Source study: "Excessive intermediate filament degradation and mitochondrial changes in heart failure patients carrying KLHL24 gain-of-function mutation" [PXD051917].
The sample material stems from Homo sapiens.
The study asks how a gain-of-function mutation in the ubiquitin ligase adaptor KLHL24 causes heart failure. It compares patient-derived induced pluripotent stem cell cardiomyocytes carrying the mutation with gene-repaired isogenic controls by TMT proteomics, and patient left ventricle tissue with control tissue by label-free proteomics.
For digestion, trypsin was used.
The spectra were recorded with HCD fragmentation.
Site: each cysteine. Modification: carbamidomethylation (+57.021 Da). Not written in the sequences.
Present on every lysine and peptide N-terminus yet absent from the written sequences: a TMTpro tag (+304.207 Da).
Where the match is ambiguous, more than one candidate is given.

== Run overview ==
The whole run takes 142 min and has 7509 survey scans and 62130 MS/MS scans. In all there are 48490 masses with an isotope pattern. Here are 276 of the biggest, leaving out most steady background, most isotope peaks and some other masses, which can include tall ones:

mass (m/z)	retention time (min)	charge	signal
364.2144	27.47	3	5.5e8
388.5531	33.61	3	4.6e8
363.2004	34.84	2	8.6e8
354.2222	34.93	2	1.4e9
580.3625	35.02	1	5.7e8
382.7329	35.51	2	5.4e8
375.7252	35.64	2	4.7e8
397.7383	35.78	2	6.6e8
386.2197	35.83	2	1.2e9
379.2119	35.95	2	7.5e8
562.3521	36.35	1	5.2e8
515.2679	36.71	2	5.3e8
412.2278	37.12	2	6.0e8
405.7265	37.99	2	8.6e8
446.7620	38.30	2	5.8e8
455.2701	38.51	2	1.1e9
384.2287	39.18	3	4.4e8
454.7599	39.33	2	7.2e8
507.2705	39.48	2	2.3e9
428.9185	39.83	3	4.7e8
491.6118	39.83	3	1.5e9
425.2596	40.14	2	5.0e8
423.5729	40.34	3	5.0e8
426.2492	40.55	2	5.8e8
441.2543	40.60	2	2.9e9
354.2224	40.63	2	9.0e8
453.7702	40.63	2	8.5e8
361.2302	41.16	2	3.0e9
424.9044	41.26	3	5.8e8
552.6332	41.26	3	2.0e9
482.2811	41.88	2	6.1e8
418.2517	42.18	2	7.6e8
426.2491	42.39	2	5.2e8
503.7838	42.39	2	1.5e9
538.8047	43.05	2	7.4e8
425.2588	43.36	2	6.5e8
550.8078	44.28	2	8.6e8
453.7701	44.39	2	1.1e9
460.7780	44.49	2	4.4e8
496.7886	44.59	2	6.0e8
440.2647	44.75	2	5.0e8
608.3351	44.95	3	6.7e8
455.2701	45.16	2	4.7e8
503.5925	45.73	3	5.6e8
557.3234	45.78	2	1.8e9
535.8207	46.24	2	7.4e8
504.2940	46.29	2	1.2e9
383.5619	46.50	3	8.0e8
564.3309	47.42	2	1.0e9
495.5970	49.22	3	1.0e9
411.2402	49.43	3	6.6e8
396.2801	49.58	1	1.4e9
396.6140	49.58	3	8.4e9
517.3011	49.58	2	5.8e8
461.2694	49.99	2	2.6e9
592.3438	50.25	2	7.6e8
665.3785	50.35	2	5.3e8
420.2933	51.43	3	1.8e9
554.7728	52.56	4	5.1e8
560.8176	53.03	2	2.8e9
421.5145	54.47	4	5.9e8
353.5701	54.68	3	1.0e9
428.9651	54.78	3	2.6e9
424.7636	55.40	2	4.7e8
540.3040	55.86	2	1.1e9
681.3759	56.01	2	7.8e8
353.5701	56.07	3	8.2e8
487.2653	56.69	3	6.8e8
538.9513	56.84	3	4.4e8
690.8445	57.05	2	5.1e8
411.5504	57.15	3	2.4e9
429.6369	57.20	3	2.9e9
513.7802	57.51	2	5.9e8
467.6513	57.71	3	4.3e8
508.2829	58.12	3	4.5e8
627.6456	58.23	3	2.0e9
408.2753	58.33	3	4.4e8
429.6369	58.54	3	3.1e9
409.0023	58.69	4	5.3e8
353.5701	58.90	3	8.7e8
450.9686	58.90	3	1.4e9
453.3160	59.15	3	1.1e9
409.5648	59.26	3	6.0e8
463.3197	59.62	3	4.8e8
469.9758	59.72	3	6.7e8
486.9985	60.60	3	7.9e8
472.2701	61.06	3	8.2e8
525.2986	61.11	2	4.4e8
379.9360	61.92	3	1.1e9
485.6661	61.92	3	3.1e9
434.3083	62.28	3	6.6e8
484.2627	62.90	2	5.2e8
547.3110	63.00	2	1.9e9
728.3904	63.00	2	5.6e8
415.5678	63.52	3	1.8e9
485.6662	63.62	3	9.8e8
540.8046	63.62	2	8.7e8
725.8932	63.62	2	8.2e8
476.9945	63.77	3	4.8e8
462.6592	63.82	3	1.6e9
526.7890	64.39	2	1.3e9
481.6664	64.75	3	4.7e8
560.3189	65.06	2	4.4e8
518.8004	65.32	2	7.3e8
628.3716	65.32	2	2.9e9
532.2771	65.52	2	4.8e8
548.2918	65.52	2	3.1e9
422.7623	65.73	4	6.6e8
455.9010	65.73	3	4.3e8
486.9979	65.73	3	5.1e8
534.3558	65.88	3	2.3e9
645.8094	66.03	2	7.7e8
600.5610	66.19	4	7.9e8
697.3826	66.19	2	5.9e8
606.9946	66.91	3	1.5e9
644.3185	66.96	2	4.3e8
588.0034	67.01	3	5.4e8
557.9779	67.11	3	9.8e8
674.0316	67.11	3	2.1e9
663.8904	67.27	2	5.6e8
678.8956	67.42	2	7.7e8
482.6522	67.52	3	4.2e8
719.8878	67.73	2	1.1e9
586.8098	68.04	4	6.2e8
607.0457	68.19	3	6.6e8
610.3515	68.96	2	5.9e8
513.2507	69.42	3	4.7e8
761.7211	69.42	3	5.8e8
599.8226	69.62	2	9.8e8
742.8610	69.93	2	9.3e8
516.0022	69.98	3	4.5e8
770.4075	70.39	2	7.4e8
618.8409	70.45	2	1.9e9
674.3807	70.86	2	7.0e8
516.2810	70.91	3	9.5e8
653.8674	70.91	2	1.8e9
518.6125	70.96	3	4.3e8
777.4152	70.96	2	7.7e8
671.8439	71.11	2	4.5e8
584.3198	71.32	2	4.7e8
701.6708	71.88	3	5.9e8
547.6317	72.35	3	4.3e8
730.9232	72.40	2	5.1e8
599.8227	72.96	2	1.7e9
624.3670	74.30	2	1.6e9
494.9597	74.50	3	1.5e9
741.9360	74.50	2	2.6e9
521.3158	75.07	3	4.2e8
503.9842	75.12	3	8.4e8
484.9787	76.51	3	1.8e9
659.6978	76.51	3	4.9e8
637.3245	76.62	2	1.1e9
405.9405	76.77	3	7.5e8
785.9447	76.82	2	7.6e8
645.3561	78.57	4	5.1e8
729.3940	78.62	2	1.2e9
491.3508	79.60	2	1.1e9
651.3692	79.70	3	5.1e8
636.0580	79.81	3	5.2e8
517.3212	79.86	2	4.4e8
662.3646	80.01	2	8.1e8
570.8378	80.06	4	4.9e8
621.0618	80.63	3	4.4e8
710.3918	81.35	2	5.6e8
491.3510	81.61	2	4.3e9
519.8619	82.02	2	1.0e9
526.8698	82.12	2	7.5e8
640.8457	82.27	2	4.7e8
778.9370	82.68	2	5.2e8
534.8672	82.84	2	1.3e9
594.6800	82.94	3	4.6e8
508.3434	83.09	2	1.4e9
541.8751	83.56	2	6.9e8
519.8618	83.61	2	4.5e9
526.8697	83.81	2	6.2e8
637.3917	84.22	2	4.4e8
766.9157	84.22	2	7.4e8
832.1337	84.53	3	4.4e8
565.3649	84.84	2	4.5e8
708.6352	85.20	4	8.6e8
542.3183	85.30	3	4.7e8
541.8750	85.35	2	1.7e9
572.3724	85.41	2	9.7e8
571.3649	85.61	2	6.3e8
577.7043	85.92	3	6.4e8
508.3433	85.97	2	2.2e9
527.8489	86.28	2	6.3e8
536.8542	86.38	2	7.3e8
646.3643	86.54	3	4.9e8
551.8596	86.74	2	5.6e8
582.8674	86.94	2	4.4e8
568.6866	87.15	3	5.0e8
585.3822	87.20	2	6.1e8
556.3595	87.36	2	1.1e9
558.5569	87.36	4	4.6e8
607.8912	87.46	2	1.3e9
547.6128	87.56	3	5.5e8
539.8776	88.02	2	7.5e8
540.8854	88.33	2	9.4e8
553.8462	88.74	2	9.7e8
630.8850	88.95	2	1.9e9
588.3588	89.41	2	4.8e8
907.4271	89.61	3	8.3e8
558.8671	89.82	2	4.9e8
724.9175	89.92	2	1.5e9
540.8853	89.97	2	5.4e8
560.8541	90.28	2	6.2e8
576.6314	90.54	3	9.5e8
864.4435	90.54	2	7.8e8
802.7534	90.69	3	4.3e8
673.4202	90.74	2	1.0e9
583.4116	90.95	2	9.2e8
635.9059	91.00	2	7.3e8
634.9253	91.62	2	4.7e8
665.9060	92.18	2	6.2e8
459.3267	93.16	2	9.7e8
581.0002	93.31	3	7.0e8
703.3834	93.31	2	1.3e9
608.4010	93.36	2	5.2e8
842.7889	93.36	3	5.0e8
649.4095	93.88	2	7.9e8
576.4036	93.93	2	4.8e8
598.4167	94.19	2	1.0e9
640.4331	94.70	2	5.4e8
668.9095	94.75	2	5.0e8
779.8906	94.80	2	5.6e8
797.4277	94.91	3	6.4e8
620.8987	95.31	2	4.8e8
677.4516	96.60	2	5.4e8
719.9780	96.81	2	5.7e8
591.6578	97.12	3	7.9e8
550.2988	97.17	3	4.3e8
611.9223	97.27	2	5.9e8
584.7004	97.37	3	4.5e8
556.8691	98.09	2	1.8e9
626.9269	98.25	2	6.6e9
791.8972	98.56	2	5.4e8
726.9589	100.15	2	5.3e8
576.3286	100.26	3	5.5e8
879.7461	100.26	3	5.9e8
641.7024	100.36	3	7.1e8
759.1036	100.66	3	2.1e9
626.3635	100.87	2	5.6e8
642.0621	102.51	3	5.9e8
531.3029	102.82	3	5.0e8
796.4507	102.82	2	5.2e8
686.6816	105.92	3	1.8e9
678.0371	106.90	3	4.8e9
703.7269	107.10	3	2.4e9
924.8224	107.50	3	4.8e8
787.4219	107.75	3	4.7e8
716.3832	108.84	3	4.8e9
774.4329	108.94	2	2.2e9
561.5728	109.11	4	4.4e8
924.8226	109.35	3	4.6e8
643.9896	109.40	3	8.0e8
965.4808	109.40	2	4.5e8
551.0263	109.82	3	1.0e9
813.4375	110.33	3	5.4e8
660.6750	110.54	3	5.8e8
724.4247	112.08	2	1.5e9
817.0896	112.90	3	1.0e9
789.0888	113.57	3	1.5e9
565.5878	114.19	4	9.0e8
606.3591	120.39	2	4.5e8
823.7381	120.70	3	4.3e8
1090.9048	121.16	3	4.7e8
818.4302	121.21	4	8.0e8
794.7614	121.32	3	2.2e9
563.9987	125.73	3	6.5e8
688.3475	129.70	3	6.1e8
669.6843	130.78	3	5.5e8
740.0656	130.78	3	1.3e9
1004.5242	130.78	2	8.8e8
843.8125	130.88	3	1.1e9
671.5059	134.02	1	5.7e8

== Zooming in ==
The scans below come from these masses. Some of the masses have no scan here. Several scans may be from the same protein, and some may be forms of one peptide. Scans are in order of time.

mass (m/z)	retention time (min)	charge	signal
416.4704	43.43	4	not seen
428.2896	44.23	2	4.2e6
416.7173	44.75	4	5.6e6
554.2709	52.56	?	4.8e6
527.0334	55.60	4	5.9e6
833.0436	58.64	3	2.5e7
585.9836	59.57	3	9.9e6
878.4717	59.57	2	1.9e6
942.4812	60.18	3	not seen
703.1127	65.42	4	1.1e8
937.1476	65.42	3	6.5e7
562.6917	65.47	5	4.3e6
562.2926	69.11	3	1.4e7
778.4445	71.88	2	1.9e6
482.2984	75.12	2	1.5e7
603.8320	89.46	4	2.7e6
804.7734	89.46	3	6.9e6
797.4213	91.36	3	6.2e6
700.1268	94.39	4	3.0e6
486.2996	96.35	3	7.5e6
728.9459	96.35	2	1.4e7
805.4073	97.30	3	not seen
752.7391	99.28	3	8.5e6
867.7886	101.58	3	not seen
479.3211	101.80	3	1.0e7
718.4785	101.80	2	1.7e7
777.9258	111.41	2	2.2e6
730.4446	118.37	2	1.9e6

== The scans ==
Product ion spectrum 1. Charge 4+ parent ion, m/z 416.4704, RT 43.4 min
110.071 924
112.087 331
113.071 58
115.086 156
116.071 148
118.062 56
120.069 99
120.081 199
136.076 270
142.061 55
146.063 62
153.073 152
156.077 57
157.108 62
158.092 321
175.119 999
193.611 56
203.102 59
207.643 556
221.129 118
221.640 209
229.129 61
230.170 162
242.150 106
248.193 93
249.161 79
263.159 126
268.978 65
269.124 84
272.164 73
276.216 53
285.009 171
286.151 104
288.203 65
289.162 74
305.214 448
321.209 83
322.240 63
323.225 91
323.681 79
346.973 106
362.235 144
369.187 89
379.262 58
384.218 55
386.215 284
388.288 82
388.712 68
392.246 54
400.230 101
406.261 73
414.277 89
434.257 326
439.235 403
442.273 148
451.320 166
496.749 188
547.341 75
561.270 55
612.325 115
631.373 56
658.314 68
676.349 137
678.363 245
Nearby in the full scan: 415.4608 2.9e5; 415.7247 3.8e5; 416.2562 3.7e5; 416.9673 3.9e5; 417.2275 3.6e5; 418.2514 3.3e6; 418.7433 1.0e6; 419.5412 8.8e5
Peak annotations: 110.07 [immonium H]; 112.09 [immonium R-NH3]; 120.08 [immonium F]; 157.11 [y1-H2O]; 158.09 [y1-NH3]; 175.12 [y1]; 193.61 [y4²⁺]; 221.64 [b1²⁺]; 263.16 [b2-H2O²⁺]; 272.16 [b2²⁺]; 289.16 [y3]; 305.21 [whole tag]; 369.19 [y4-NH3]; 386.22 [y4]; 388.71 [y7²⁺]; 414.28 [a1]; 439.24 [y8²⁺]; 442.27 [b1]; 612.33 [y6-NH3]
Possible identities: {"HTENTFSRPGGR": "99%"}
Source protein: Caldesmon (CALD1, Q05682)

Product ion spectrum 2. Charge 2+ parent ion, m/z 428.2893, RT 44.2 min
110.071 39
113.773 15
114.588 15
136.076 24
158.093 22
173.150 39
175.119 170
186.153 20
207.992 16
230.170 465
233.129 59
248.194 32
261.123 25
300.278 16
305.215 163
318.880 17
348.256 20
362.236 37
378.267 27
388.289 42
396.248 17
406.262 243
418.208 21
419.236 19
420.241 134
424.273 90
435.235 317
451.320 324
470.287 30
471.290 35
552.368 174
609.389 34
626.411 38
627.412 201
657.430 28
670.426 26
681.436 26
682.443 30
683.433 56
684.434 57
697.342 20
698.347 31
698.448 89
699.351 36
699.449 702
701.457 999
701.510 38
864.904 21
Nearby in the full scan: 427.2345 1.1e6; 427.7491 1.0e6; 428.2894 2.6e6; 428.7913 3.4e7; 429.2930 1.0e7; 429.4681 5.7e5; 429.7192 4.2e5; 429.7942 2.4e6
Peak annotations: none
Possible identities: no reliable match

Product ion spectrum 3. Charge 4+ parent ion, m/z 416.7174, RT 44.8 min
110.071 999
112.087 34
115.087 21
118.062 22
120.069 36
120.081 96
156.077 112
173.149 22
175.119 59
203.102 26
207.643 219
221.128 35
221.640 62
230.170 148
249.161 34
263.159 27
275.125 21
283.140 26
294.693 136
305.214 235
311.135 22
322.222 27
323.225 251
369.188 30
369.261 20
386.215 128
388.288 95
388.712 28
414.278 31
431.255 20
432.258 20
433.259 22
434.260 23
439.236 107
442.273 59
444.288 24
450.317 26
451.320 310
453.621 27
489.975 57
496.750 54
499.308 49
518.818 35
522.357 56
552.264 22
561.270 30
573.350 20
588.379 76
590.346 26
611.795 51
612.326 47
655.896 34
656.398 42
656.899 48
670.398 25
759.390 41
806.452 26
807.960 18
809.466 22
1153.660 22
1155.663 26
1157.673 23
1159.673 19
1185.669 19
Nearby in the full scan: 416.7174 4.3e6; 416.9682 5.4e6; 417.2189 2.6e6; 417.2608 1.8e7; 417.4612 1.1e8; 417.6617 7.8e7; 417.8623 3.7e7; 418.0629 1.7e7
Against scan 1, the neutral mass is about 0.99 Da heavier. Recurring here: scan 1's b1, b1²⁺, y1, y4, y7²⁺ and y8²⁺.
Peak annotations: 110.07 [immonium H]; 112.09 [immonium R-NH3]; 120.08 [immonium F]; 175.12 [y1]; 221.64 [b1²⁺]; 263.16 [b2-H2O²⁺]; 305.21 [whole tag]; 369.19 [y4-NH3]; 386.22 [y4]; 388.71 [y7²⁺]; 414.28 [a1]; 439.24 [y8²⁺]; 442.27 [b1]; 496.75 [y9²⁺]; 552.26 [y10-H2O²⁺]; 561.27 [y10²⁺]; 611.80 [y11²⁺]; 612.33 [y6-NH3]; 759.39 [y7-NH3]
Possible identities: {"HTEN[Deamidated]TFSRPGGR": "99%"}
Source protein: Caldesmon (CALD1, Q05682)

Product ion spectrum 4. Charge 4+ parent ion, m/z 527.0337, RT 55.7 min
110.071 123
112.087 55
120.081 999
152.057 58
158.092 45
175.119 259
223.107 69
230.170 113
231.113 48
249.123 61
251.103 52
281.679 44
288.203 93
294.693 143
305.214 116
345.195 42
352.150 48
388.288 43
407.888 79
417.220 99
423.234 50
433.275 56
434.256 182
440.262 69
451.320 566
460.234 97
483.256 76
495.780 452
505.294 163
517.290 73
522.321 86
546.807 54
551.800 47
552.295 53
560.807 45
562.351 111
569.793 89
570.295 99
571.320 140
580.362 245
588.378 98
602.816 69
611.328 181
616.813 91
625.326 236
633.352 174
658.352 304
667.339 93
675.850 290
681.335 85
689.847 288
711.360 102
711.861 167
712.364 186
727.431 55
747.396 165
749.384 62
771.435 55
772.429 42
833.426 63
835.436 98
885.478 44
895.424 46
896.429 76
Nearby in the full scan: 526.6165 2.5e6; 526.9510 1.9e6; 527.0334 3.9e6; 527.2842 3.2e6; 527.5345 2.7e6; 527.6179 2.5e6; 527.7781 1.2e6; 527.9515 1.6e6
Peak annotations: 112.09 [immonium R-NH3]; 120.08 [immonium F]; 281.68 [y2-H2O²⁺]; 305.21 [whole tag]; 345.20 [b6³⁺]; 417.22 [b8³⁺]; 451.32 [y1]; 460.23 [b9³⁺]; 517.29 [b6²⁺]; 551.80 [b7-H2O²⁺]; 552.30 [b7-NH3²⁺]; 560.81 [b7²⁺]; 562.35 [y2-H2O]; 580.36 [y2]; 616.81 [b8-NH3²⁺]; 625.33 [b8²⁺]; 681.34 [b9-NH3²⁺]; 689.85 [b9²⁺]; 727.43 [y3]
Possible identities: {"RRGETESEEFEK": "99%"}
Source protein: Caldesmon (CALD1, Q05682)

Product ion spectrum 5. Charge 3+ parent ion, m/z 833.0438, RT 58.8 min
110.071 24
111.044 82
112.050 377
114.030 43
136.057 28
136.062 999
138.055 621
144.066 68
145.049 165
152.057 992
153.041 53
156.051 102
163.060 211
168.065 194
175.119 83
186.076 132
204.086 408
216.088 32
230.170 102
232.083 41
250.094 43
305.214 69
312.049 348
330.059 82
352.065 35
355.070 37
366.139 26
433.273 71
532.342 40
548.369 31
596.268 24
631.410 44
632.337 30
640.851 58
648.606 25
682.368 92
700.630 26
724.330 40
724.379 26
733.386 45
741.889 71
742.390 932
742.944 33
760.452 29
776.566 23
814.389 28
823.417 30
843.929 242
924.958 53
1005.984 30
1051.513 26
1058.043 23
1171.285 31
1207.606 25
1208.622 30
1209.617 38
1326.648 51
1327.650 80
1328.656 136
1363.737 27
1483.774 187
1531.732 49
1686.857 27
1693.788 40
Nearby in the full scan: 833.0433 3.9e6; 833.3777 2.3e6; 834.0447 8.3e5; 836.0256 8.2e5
Peak annotations: none
Possible identities: unidentified

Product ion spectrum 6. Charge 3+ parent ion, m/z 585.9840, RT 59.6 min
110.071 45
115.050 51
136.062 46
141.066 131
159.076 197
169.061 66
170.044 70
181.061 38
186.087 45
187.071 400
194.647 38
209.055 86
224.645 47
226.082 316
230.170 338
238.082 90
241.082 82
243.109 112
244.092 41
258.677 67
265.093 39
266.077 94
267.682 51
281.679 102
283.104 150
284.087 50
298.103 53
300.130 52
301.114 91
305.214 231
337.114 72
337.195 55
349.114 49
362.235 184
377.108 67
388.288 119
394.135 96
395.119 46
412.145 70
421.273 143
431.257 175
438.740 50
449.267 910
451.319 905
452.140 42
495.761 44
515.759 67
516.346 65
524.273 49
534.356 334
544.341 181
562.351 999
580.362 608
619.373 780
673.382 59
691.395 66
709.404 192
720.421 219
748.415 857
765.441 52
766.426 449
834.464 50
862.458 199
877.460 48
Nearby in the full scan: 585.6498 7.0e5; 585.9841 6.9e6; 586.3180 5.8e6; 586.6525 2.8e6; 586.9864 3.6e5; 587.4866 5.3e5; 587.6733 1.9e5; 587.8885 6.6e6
Peak annotations: 159.08 [int. GE-CO]; 169.06 [int. GE-H2O]; 186.09 [int. QG]; 187.07 [int. GE]; 226.08 [int. EN-H2O]; 243.11 [int. NQ]; 244.09 [int. EN]; 281.68 [y2-H2O²⁺]; 283.10 [int. GEN-H2O]; 300.13 [int. NQG]; 301.11 [int. GEN]; 305.21 [whole tag]; 362.24 [b1]; 421.27 [a2]; 431.26 [b2-H2O]; 438.74 [y5-H2O²⁺]; 449.27 [b2]; 451.32 [y1]; 495.76 [y6-H2O²⁺]; 534.36 [a3]; 544.34 [b3-H2O]; 562.35 [b3]; 580.36 [y2]; 619.37 [b4]; 691.40 [y3-H2O]; 709.40 [y3]; 720.42 [a5]; 748.42 [b5]; 766.43 [y4]; 834.46 [a6]; 862.46 [b6]; 877.46 [y5-NH3]
Possible identities: {"GSIGENQGEEK": "99%"}
Source protein: a variant or close relative of Caldesmon (CALD1, Q05682)

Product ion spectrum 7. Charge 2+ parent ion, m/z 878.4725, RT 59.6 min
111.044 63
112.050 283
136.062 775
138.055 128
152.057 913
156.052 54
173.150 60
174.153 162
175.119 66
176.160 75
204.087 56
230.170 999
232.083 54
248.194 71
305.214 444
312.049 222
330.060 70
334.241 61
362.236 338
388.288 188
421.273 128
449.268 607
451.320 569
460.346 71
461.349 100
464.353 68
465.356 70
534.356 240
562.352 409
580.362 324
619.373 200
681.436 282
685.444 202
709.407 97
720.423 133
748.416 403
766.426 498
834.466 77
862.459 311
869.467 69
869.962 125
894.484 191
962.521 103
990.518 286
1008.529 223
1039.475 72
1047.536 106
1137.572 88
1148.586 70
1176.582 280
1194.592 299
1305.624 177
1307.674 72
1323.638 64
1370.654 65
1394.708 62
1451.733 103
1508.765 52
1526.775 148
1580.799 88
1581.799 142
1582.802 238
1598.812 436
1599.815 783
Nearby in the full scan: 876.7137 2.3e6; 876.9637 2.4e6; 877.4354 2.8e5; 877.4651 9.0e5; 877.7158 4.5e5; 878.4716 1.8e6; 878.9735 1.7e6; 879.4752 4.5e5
Same neutral mass as scan 6, at another charge and at about the same time. Recurring here: that scan's b3, b4, b5, b6, y1, y2, y3 and y4.
Peak annotations: 305.21 [whole tag]; 334.24 [a1]; 362.24 [b1]; 421.27 [a2]; 449.27 [b2]; 451.32 [y1]; 534.36 [a3]; 562.35 [b3]; 580.36 [y2]; 619.37 [b4]; 709.41 [y3]; 720.42 [a5]; 748.42 [b5]; 766.43 [y4]; 834.47 [a6]; 862.46 [b6]; 869.47 [prec-H2O²⁺]; 869.96 [prec-NH3²⁺]; 894.48 [y5]; 962.52 [a7]; 990.52 [b7]; 1008.53 [y6]; 1047.54 [b8]; 1137.57 [y7]; 1148.59 [a9]; 1176.58 [b9]; 1194.59 [y8]; 1305.62 [b10]; 1307.67 [y9]; 1394.71 [y10]
Possible identities: {"GSIGENQGEEK": "99%"}
Source protein: a variant or close relative of Caldesmon (CALD1, Q05682)

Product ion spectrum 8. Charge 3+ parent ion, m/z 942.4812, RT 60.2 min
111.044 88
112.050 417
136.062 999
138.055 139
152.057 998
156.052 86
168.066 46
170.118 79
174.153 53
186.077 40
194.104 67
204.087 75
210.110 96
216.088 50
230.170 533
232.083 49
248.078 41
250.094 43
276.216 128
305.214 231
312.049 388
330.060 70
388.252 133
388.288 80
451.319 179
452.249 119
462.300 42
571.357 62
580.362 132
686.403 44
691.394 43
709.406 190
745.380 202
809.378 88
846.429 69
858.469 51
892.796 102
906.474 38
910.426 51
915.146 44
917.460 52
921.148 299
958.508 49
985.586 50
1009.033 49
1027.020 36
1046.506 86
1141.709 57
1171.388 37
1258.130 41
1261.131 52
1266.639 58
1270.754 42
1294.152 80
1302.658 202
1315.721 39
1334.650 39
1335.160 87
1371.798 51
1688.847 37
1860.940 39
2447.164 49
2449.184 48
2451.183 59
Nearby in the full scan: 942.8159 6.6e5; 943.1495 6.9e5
Peak annotations: 305.21 [whole tag]; 451.32 [y1]; 452.25 [b1]; 571.36 [y4²⁺]; 580.36 [y2]; 686.40 [y6²⁺]; 691.39 [y3-H2O]; 709.41 [y3]; 745.38 [b4-CH4SO]; 809.38 [b4]; 846.43 [b5-CH4SO]; 858.47 [y9²⁺]; 910.43 [b5]; 917.46 [b6-CH4SO]; 921.15 [prec-CH4SO³⁺]; 958.51 [y11²⁺]; 1009.03 [y12²⁺]; 1046.51 [b7-CH4SO]; 1141.71 [y4]; 1270.75 [y5]; 1371.80 [y6]
Possible identities: {"M[Oxidation]QNDTAENETTEKEEK": "99%"}
Source protein: Caldesmon (CALD1, Q05682)

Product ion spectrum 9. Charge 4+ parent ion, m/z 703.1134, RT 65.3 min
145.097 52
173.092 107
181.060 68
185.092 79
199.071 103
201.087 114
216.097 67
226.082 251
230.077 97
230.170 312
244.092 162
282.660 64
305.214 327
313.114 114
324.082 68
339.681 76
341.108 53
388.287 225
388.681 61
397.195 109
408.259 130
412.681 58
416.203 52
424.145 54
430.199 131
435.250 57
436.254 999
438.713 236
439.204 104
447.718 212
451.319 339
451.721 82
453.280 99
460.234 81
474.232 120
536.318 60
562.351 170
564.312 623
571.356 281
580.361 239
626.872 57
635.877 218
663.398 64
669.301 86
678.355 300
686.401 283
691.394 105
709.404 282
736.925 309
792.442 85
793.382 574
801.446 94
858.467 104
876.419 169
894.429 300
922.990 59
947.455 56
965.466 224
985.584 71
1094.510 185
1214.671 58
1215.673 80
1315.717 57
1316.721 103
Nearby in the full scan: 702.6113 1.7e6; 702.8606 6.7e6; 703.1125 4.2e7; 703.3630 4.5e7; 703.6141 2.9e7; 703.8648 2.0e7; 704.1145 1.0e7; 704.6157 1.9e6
Relative to scan 8, this peptide measures about 16.00 Da lighter. Shared peaks include scan 8's y1, y2, y3, y4²⁺, y6²⁺ and y9²⁺. Shifted by that mass: scan 8's b1 to 436.25, b4 to 793.38, b5 to 894.43.
Peak annotations: 145.10 [int. TA-CO]; 173.09 [int. TA]; 201.09 [int. AE]; 216.10 [int. EN-CO]; 226.08 [int. EN-H2O]; 230.08 [int. ND]; 244.09 [int. EN]; 305.21 [whole tag]; 408.26 [a1]; 436.25 [b1]; 451.32 [y1]; 536.32 [a2]; 562.35 [y2-H2O]; 564.31 [b2]; 571.36 [y4²⁺]; 580.36 [y2]; 626.87 [y5-H2O²⁺]; 635.88 [y5²⁺]; 663.40 [int. TEK]; 678.36 [b3]; 686.40 [y6²⁺]; 691.39 [y3-H2O]; 709.40 [y3]; 736.93 [y7²⁺]; 792.44 [y8-H2O²⁺]; 793.38 [b4]; 801.45 [y8²⁺]; 858.47 [y9²⁺]; 876.42 [b5-H2O]; 894.43 [b5]; 922.99 [y10²⁺]; 947.46 [b6-H2O]; 965.47 [b6]; 1094.51 [b7]
Possible identities: {"MQNDTAENETTEKEEK": "99%"}
Source protein: Caldesmon (CALD1, Q05682)

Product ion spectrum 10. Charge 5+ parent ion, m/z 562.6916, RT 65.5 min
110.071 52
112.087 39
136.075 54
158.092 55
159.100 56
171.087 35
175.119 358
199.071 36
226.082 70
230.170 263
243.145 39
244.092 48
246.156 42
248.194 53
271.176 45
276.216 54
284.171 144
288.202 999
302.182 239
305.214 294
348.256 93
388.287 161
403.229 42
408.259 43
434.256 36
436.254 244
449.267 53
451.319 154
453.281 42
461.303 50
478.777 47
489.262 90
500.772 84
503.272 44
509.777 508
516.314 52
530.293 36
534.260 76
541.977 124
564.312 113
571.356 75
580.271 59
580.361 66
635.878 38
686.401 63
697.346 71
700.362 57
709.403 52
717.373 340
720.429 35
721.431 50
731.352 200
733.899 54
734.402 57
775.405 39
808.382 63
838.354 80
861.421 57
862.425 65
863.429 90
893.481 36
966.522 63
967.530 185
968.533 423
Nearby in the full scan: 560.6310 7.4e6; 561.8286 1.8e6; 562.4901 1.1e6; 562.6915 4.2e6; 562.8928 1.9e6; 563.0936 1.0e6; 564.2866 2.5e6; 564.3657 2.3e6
Same neutral mass as scan 9, at another charge and at about the same time. Shared peaks include that scan's b1, b2, y1, y2, y3, y4²⁺, y5²⁺ and y6²⁺.
Peak annotations: 305.21 [whole tag]; 408.26 [a1]; 436.25 [b1]; 451.32 [y1]; 564.31 [b2]; 571.36 [y4²⁺]; 580.36 [y2]; 635.88 [y5²⁺]; 686.40 [y6²⁺]; 709.40 [y3]
Possible identities: {"MQNDTAENETTEKEEK": "90%"}
Source protein: Caldesmon (CALD1, Q05682)

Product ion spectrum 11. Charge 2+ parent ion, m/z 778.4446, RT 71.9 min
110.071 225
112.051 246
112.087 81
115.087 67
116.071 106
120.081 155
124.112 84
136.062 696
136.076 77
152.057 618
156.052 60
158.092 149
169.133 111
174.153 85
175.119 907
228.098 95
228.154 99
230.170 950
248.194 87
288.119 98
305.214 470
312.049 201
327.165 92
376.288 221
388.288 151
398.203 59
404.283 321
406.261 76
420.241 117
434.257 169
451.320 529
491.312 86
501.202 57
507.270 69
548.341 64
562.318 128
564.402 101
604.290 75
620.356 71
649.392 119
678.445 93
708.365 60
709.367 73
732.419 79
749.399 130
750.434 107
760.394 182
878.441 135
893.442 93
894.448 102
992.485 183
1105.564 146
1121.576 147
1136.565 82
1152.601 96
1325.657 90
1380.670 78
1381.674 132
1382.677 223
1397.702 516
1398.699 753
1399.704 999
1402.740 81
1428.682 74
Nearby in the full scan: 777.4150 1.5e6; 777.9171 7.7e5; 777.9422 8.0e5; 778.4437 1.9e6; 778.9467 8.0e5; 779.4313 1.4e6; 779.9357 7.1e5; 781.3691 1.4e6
Peak annotations: 305.21 [whole tag]; 376.29 [a1]; 404.28 [b1]; 451.32 [y1]; 491.31 [b2]; 564.40 [y2]; 620.36 [b3]; 678.45 [y3]; 749.40 [b4]; 878.44 [b5]; 992.49 [b6]; 1105.56 [b7]; 1152.60 [y7]
Possible identities: {"VSEEENLK": "99%"}
Source protein: RRP15-like protein (RRP15, Q9Y3B9)

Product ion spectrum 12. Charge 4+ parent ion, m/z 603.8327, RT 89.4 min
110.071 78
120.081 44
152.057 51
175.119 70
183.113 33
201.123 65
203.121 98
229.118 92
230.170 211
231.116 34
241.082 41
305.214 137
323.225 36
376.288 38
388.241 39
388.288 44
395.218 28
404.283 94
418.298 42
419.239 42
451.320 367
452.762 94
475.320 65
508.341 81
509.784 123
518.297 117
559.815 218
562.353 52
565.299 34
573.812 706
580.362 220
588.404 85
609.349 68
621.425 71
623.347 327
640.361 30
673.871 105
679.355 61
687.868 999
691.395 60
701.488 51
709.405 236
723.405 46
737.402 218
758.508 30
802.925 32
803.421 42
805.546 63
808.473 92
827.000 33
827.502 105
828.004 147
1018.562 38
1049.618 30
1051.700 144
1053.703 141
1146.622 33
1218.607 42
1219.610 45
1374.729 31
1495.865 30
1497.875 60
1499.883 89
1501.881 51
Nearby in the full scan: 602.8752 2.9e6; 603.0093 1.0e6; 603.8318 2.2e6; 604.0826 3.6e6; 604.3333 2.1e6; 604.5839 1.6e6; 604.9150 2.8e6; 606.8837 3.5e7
Peak annotations: 183.11 [int. SI-H2O]; 201.12 [int. SI]; 203.12 [int. VM-CO]; 229.12 [int. VE]; 231.12 [int. VM]; 305.21 [whole tag]; 388.24 [b5²⁺]; 451.32 [y1]; 452.76 [b6²⁺]; 509.78 [b7²⁺]; 562.35 [y2-H2O]; 565.30 [b8-NH3²⁺]; 573.81 [b8²⁺]; 580.36 [y2]; 623.35 [b9²⁺]; 679.36 [b10-NH3²⁺]; 687.87 [b10²⁺]; 691.40 [y3-H2O]; 709.41 [y3]; 737.40 [b11²⁺]; 802.93 [b12²⁺]; 803.42 [b12²⁺ 13C]; 808.47 [y4]; 1018.56 [b7]; 1146.62 [b8]; 1374.73 [b10]
Possible identities: {"RGSIGENQVEVMVEEK": "99%"}
Source protein: Caldesmon (CALD1, Q05682)

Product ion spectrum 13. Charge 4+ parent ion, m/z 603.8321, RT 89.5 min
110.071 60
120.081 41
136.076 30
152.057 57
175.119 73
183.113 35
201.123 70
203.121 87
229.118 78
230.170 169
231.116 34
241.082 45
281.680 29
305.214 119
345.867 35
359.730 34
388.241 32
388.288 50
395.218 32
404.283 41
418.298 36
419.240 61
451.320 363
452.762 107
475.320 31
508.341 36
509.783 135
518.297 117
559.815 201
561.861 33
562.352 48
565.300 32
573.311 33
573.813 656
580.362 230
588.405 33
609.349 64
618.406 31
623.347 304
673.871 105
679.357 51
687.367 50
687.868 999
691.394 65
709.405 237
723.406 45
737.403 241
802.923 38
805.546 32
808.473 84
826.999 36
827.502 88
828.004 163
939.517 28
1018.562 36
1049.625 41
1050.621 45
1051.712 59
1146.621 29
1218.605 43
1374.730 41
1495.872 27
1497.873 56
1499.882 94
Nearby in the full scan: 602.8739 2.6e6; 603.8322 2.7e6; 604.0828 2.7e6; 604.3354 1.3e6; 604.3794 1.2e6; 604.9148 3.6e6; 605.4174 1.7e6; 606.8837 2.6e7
Same precursor as scan 12 and at about the same time. Recurring here: scan 12's b10, b10²⁺, b11²⁺, b12²⁺, y1, y2, y3 and y4.
Peak annotations: 183.11 [int. SI-H2O]; 201.12 [int. SI]; 203.12 [int. VM-CO]; 229.12 [int. VE]; 231.12 [int. VM]; 281.68 [y2-H2O²⁺]; 305.21 [whole tag]; 359.73 [b4²⁺]; 388.24 [b5²⁺]; 451.32 [y1]; 452.76 [b6²⁺]; 509.78 [b7²⁺]; 562.35 [y2-H2O]; 565.30 [b8-NH3²⁺]; 573.81 [b8²⁺]; 580.36 [y2]; 623.35 [b9²⁺]; 679.36 [b10-NH3²⁺]; 687.87 [b10²⁺]; 691.39 [y3-H2O]; 709.41 [y3]; 737.40 [b11²⁺]; 802.92 [b12²⁺]; 808.47 [y4]; 939.52 [y5]; 1018.56 [b7]; 1146.62 [b8]; 1374.73 [b10]
Possible identities: {"RGSIGENQVEVMVEEK": "99%"}
Source protein: Caldesmon (CALD1, Q05682)

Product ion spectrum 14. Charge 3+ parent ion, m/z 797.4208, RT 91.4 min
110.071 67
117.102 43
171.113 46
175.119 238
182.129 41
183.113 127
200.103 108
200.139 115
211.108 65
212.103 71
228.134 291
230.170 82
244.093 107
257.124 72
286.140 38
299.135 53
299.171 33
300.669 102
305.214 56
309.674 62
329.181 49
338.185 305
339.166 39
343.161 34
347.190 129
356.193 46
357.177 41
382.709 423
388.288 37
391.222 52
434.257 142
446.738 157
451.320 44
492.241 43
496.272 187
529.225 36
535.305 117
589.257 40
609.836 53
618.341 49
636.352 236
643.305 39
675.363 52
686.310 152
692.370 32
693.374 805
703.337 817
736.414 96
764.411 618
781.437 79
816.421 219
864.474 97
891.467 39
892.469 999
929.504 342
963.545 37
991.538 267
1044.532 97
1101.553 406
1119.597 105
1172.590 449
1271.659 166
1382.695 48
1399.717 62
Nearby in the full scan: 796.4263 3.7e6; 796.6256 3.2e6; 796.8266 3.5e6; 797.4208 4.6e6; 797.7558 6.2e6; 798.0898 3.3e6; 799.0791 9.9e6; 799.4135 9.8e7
Peak annotations: 171.11 [int. VA]; 175.12 [y1]; 200.10 [int. AQ]; 200.14 [int. QV-CO]; 212.10 [int. PN]; 228.13 [int. QV]; 244.09 [int. AGD]; 257.12 [int. GAQ]; 286.14 [int. GDL]; 299.14 [int. PNS]; 299.17 [int. AQV]; 305.21 [whole tag]; 343.16 [int. VAGD]; 356.19 [int. QVQ]; 357.18 [int. AGDL]; 434.26 [b1]; 492.24 [y4]; 529.23 [int. PNSTE]; 535.31 [b2]; 589.26 [y5-NH3]; 618.34 [b3-H2O]; 636.35 [b3]; 675.36 [b4-H2O]; 686.31 [y6-NH3]; 693.37 [b4]; 703.34 [y6]; 736.41 [a5]; 764.41 [b5]; 816.42 [y7]; 864.47 [a6]; 892.47 [b6]; 929.50 [y8]; 963.55 [a7]; 991.54 [b7]; 1044.53 [y9]; 1101.55 [y10]; 1119.60 [b8]; 1172.59 [y11]; 1271.66 [y12]; 1382.70 [y13-NH3]; 1399.72 [y13]
Possible identities: {"ETTGAQVQVAGDLLPNSTER": "99%"}
Source protein: Poly(rC)-binding protein 4 (PCBP4, P57723)

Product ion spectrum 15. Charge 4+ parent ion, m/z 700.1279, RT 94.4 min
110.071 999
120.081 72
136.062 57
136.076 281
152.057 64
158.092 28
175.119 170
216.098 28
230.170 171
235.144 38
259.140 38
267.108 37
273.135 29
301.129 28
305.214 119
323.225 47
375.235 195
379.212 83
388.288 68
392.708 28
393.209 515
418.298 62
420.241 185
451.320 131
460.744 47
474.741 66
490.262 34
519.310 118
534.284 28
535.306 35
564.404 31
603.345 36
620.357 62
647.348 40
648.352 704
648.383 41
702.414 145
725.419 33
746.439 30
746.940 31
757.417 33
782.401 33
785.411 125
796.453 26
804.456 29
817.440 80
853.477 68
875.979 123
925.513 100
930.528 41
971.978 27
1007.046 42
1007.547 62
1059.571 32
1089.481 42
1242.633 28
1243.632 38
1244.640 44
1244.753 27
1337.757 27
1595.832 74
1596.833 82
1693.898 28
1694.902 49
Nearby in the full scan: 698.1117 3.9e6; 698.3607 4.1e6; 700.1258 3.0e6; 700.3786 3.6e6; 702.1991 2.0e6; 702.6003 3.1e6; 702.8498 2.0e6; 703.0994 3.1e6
Peak annotations: 110.07 [immonium H]; 136.08 [immonium Y]; 158.09 [y1-NH3]; 175.12 [y1]; 259.14 [y2-NH3]; 267.11 [int. EH]; 273.14 [int. HY-CO]; 301.13 [int. HY]; 305.21 [whole tag]; 375.24 [y3]; 393.21 [b4²⁺]; 420.24 [b1]; 474.74 [b5²⁺]; 490.26 [y4]; 519.31 [b2]; 603.35 [y5]; 620.36 [a3]; 648.35 [b3]; 702.41 [y6]; 746.44 [y10²⁺]; 746.94 [y10²⁺ 13C]; 757.42 [a4]; 785.41 [b4]; 817.44 [y7]; 875.98 [y13²⁺]; 925.51 [y14²⁺]; 930.53 [y8]; 1007.05 [y15²⁺]; 1007.55 [y15²⁺ 13C]; 1059.57 [y9]
Possible identities: {"DVEHYVGSDKEIDVIDVTR": "99%"}
Source protein: Histone lysine demethylase PHF8 (PHF8, Q9UPP1)

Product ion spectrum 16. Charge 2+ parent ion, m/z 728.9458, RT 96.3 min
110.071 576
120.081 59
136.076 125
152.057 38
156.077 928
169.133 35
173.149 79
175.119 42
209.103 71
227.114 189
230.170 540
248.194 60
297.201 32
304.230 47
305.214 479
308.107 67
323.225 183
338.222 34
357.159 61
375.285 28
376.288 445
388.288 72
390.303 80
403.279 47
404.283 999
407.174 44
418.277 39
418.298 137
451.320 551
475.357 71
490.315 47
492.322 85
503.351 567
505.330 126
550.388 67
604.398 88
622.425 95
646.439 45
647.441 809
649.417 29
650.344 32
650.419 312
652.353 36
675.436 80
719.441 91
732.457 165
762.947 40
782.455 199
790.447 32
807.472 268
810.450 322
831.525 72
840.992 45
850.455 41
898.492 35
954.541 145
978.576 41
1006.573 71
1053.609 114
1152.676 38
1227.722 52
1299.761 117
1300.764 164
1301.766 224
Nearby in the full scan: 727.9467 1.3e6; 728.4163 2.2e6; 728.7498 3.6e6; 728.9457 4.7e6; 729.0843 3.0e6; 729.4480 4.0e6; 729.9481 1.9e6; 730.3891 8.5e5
Peak annotations: 120.08 [immonium F]; 305.21 [whole tag]; 308.11 [int. FC]; 357.16 [int. CPV]; 376.29 [a1]; 404.28 [b1]; 407.17 [int. VFC]; 451.32 [y1]; 475.36 [a2]; 503.35 [b2]; 550.39 [y2]; 622.43 [a3]; 647.44 [y3]; 650.42 [b3]; 782.46 [a4]; 790.45 [y4-NH3]; 807.47 [y4]; 810.45 [b4]; 954.54 [y5]; 978.58 [a6]; 1006.57 [b6]; 1053.61 [y6]
Possible identities: {"VVFCPVK": "99%"}
Source protein: SUMO-activating enzyme subunit 1 (SAE1, Q9UBE0)

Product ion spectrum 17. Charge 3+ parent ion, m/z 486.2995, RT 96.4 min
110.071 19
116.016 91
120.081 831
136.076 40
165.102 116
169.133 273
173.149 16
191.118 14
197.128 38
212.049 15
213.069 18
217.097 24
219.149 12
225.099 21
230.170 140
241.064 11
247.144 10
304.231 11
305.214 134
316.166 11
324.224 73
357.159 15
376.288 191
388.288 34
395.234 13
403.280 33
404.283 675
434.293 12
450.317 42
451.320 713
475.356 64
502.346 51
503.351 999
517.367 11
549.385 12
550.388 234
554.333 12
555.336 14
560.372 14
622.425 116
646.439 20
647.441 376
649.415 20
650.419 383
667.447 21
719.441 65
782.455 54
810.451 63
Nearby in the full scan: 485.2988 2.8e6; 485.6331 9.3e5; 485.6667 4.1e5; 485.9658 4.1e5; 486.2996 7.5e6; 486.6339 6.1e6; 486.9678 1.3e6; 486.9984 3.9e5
Same neutral mass as scan 16, at another charge and at about the same time. Shared peaks include that scan's b1, b2, b3, b4, y1, y2 and y3.
Peak annotations: 120.08 [immonium F]; 169.13 [int. PV-CO]; 197.13 [int. PV]; 219.15 [int. VF-CO]; 247.14 [int. VF]; 305.21 [whole tag]; 324.22 [y3²⁺]; 357.16 [int. CPV]; 376.29 [a1]; 404.28 [b1]; 434.29 [y1-NH3]; 451.32 [y1]; 475.36 [a2]; 503.35 [b2]; 550.39 [y2]; 622.43 [a3]; 647.44 [y3]; 650.42 [b3]; 782.46 [a4]; 810.45 [b4]
Possible identities: {"VVFCPVK": "99%"}
Source protein: SUMO-activating enzyme subunit 1 (SAE1, Q9UBE0)

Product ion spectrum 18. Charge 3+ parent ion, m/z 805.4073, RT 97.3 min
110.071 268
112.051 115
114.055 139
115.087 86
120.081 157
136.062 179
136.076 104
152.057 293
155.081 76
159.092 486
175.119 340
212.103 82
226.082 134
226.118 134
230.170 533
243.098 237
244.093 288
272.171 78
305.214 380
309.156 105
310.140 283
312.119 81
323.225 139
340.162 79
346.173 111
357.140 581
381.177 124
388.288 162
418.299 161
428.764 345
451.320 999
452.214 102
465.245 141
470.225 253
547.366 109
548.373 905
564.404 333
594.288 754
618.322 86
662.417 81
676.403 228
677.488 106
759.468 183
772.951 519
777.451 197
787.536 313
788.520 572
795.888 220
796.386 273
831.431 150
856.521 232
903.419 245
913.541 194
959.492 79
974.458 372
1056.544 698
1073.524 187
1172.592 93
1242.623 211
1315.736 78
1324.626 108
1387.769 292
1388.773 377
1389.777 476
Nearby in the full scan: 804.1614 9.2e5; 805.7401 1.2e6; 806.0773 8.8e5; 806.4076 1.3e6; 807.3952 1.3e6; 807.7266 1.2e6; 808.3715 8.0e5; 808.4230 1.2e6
Peak annotations: 159.09 [immonium W]; 175.12 [y1]; 305.21 [whole tag]; 310.14 [int. PPD]; 340.16 [int. PQN]; 381.18 [int. PPDA]; 465.25 [b1]; 594.29 [b2]; 618.32 [y5]; 831.43 [y7]; 903.42 [b5]; 959.49 [y8]; 974.46 [b6]; 1056.54 [y9]; 1073.52 [b7]; 1172.59 [b8]; 1242.62 [y10]
Possible identities: {"CEPPDAVVWPQNVEQVSR": "99%"}
Source protein: Probable D-lactate dehydrogenase, mitochondrial (LDHD, Q86WU2)

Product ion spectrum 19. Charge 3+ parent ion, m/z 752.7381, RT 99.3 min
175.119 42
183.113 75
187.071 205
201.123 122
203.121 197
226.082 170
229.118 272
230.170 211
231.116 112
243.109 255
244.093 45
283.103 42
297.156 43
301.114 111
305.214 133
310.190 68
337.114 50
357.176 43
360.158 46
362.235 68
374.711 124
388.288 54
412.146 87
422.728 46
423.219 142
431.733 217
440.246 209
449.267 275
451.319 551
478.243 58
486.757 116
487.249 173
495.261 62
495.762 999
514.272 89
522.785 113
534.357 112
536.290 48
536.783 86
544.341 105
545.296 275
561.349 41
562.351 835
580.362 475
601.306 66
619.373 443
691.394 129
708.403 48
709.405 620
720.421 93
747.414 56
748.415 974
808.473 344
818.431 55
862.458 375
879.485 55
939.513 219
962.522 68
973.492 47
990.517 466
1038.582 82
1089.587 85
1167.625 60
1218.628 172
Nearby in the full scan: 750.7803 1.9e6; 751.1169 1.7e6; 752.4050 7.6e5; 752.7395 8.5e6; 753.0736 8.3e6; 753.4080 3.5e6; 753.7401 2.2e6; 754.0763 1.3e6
Against scan 13, this peptide measures about 156.11 Da lighter. Recurring here: scan 13's y1, y2, y3, y4 and y5. Moved by the same mass: scan 13's b7 to 862.46 (b6 here), b8 to 990.52 (b7 here), b10 to 1218.63 (b9 here).
Peak annotations: 183.11 [int. SI-H2O]; 187.07 [int. GE]; 201.12 [int. SI]; 203.12 [int. VM-CO]; 226.08 [int. EN-H2O]; 229.12 [int. VE]; 231.12 [int. VM]; 243.11 [int. NQ]; 244.09 [int. EN]; 283.10 [int. GEN-H2O]; 301.11 [int. GEN]; 305.21 [whole tag]; 357.18 [int. QVE]; 360.16 [int. EVM]; 362.24 [b1]; 449.27 [b2]; 451.32 [y1]; 534.36 [a3]; 544.34 [b3-H2O]; 562.35 [b3]; 580.36 [y2]; 619.37 [b4]; 691.39 [y3-H2O]; 709.41 [y3]; 720.42 [a5]; 748.42 [b5]; 808.47 [y4]; 862.46 [b6]; 939.51 [y5]; 962.52 [a7]; 973.49 [b7-NH3]; 990.52 [b7]; 1038.58 [y6]; 1089.59 [b8]; 1167.63 [y7]; 1218.63 [b9]
Possible identities: {"GSIGENQVEVMVEEK": "99%"}
Source protein: Caldesmon (CALD1, Q05682)

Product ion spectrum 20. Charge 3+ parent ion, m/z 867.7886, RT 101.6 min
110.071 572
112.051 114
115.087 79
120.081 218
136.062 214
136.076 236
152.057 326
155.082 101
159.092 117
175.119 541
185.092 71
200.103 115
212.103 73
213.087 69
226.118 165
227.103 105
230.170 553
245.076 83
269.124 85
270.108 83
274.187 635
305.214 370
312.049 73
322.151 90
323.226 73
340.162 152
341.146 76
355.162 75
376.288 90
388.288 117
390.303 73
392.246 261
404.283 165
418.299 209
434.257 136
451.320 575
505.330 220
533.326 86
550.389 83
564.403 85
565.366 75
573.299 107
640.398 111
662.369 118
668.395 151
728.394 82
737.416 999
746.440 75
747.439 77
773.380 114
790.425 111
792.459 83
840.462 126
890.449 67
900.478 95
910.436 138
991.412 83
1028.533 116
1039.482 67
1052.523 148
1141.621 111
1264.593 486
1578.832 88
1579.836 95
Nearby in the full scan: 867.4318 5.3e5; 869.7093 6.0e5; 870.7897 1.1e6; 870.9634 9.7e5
Peak annotations: 110.07 [immonium H]; 120.08 [immonium F]; 175.12 [y1]; 305.21 [whole tag]; 434.26 [b1]; 505.33 [a2]; 533.33 [b2]; 662.37 [b3]; 728.39 [y6]; 790.43 [b4]; 900.48 [y8]; 1028.53 [y9]; 1052.52 [b6]; 1141.62 [y10]
Possible identities: {"EVEQFDVATHLQTAPELVDR": "98%"}
Source protein: Probable U3 small nucleolar RNA-associated protein 11 (UTP11, Q9Y3A2)

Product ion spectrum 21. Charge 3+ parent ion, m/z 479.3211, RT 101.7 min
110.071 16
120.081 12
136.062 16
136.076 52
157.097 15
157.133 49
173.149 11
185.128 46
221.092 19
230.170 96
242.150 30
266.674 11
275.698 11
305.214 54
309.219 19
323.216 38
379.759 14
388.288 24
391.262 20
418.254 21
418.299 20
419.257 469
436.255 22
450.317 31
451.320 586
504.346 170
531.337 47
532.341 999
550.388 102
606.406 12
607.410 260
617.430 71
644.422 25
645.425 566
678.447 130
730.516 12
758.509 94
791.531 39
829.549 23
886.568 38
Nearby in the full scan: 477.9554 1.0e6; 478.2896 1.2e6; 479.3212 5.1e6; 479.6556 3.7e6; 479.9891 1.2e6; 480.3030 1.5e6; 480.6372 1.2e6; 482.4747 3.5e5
Peak annotations: 157.10 [int. GV]; 157.13 [int. LA-CO]; 185.13 [int. LA]; 242.15 [int. LAG]; 275.70 [y2²⁺]; 305.21 [whole tag]; 391.26 [a1]; 419.26 [b1]; 451.32 [y1]; 504.35 [a2]; 532.34 [b2]; 550.39 [y2]; 607.41 [y3]; 617.43 [a3]; 645.43 [b3]; 678.45 [y4]; 730.52 [a4]; 758.51 [b4]; 791.53 [y5]; 829.55 [b5]; 886.57 [b6]
Possible identities: {"NLILAGVK": "99%"}
Source protein: SUMO-activating enzyme subunit 1 (SAE1, Q9UBE0)

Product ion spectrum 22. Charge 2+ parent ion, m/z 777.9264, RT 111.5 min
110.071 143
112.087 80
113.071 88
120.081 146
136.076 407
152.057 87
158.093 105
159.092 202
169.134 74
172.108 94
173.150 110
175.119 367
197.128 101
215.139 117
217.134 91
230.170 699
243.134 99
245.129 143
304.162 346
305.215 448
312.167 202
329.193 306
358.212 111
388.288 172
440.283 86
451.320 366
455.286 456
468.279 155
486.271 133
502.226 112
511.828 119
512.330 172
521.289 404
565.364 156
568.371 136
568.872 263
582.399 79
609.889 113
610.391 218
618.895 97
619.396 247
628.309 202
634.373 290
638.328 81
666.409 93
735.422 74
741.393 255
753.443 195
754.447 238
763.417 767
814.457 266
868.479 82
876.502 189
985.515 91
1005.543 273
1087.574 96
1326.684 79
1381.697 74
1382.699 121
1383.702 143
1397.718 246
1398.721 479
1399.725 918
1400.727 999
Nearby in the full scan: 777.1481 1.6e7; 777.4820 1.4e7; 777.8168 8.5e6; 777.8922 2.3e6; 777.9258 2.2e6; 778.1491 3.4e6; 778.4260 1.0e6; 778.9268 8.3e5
Peak annotations: 112.09 [immonium R-NH3]; 120.08 [immonium F]; 136.08 [immonium Y]; 158.09 [y1-NH3]; 175.12 [y1]; 305.22 [whole tag]; 312.17 [y3-NH3]; 329.19 [y3]; 440.28 [a1]; 468.28 [b1]; 628.31 [b2]; 741.39 [b3]; 814.46 [y7]; 985.52 [b5]; 1087.57 [y9]
Possible identities: {"YCLPFLQPGR": "99%"}
Source protein: Exosome RNA helicase MTR4 (MTREX, P42285)

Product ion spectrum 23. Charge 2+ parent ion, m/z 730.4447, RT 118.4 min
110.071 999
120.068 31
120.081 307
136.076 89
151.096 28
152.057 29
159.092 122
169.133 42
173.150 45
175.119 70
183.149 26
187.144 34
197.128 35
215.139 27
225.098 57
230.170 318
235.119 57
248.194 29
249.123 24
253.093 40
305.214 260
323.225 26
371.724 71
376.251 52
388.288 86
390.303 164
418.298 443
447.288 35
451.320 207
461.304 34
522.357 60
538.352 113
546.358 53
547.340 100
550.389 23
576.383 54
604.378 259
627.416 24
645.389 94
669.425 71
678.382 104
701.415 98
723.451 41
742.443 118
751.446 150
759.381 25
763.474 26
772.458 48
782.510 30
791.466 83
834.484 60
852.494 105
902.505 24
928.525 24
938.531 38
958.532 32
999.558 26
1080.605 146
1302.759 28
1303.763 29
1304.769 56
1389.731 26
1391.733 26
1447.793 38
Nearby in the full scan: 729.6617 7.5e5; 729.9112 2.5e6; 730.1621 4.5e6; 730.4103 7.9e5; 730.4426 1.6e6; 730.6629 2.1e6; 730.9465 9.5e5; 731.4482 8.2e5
Peak annotations: 120.08 [immonium F]; 305.21 [whole tag]; 390.30 [a1]; 418.30 [b1]; 451.32 [y1]; 522.36 [y2]; 547.34 [b2]; 669.43 [y3]; 678.38 [b3]; 763.47 [a4]; 782.51 [y4]; 791.47 [b4]; 938.53 [b5]
Possible identities: {"LEMIFAK": "99%"}
Source protein: Isoform 3 of CLIP-associating protein 2 (CLASP2, O75122-3)
Another precursor seems to contribute: LWFTLDHPPKDWAYSK [z=4] - 538.35 [y2]; 604.38 [b2]; 701.42 [y3]; 751.45 [b3]; 772.46 [y4]; 852.49 [b4]; 958.53 [y5]; 1080.61 [b6]

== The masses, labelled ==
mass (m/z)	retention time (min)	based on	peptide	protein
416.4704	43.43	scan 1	HTENTFSRPGGR	CALD1
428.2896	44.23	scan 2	unassigned	-
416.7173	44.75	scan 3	HTEN[Deamidated]TFSRPGGR	CALD1
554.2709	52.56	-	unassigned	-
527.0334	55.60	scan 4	RRGETESEEFEK	CALD1
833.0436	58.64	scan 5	unassigned	-
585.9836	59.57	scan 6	GSIGENQGEEK	a variant or close relative of CALD1
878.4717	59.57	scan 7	GSIGENQGEEK	a variant or close relative of CALD1
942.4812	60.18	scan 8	M[Oxidation]QNDTAENETTEKEEK	CALD1
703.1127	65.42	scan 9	MQNDTAENETTEKEEK	CALD1
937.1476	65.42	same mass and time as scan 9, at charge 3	MQNDTAENETTEKEEK	CALD1
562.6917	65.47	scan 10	MQNDTAENETTEKEEK	CALD1
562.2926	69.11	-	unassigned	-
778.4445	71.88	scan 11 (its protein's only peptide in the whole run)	VSEEENLK	RRP15 (rests on one peptide)
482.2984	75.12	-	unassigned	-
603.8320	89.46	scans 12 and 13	RGSIGENQVEVMVEEK	CALD1
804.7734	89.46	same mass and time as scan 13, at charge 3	RGSIGENQVEVMVEEK	CALD1
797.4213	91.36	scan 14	ETTGAQVQVAGDLLPNSTER	PCBP4
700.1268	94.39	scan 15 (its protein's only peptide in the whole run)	DVEHYVGSDKEIDVIDVTR	PHF8 (rests on one peptide)
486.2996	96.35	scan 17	VVFCPVK	SAE1
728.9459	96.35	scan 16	VVFCPVK	SAE1
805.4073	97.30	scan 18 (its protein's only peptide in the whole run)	CEPPDAVVWPQNVEQVSR	LDHD (rests on one peptide)
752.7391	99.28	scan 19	GSIGENQVEVMVEEK	CALD1
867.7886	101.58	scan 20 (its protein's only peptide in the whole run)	EVEQFDVATHLQTAPELVDR	UTP11 (rests on one peptide)
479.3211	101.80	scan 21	NLILAGVK	SAE1
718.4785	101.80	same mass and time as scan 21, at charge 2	NLILAGVK	SAE1
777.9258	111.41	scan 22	YCLPFLQPGR	MTREX
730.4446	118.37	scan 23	LEMIFAK	CLASP2

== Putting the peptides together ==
- Scans 1, 3, 4, 6, 7, 8, 9, 10, 12, 13 and 19: 6 peptides of Caldesmon (CALD1, Q05682) or of its close relatives.
- Scans 16, 17 and 21: 2 peptides of SUMO-activating enzyme subunit 1 (SAE1, Q9UBE0). These scans cover residues 54-61 and 211-217 of its 346 residues.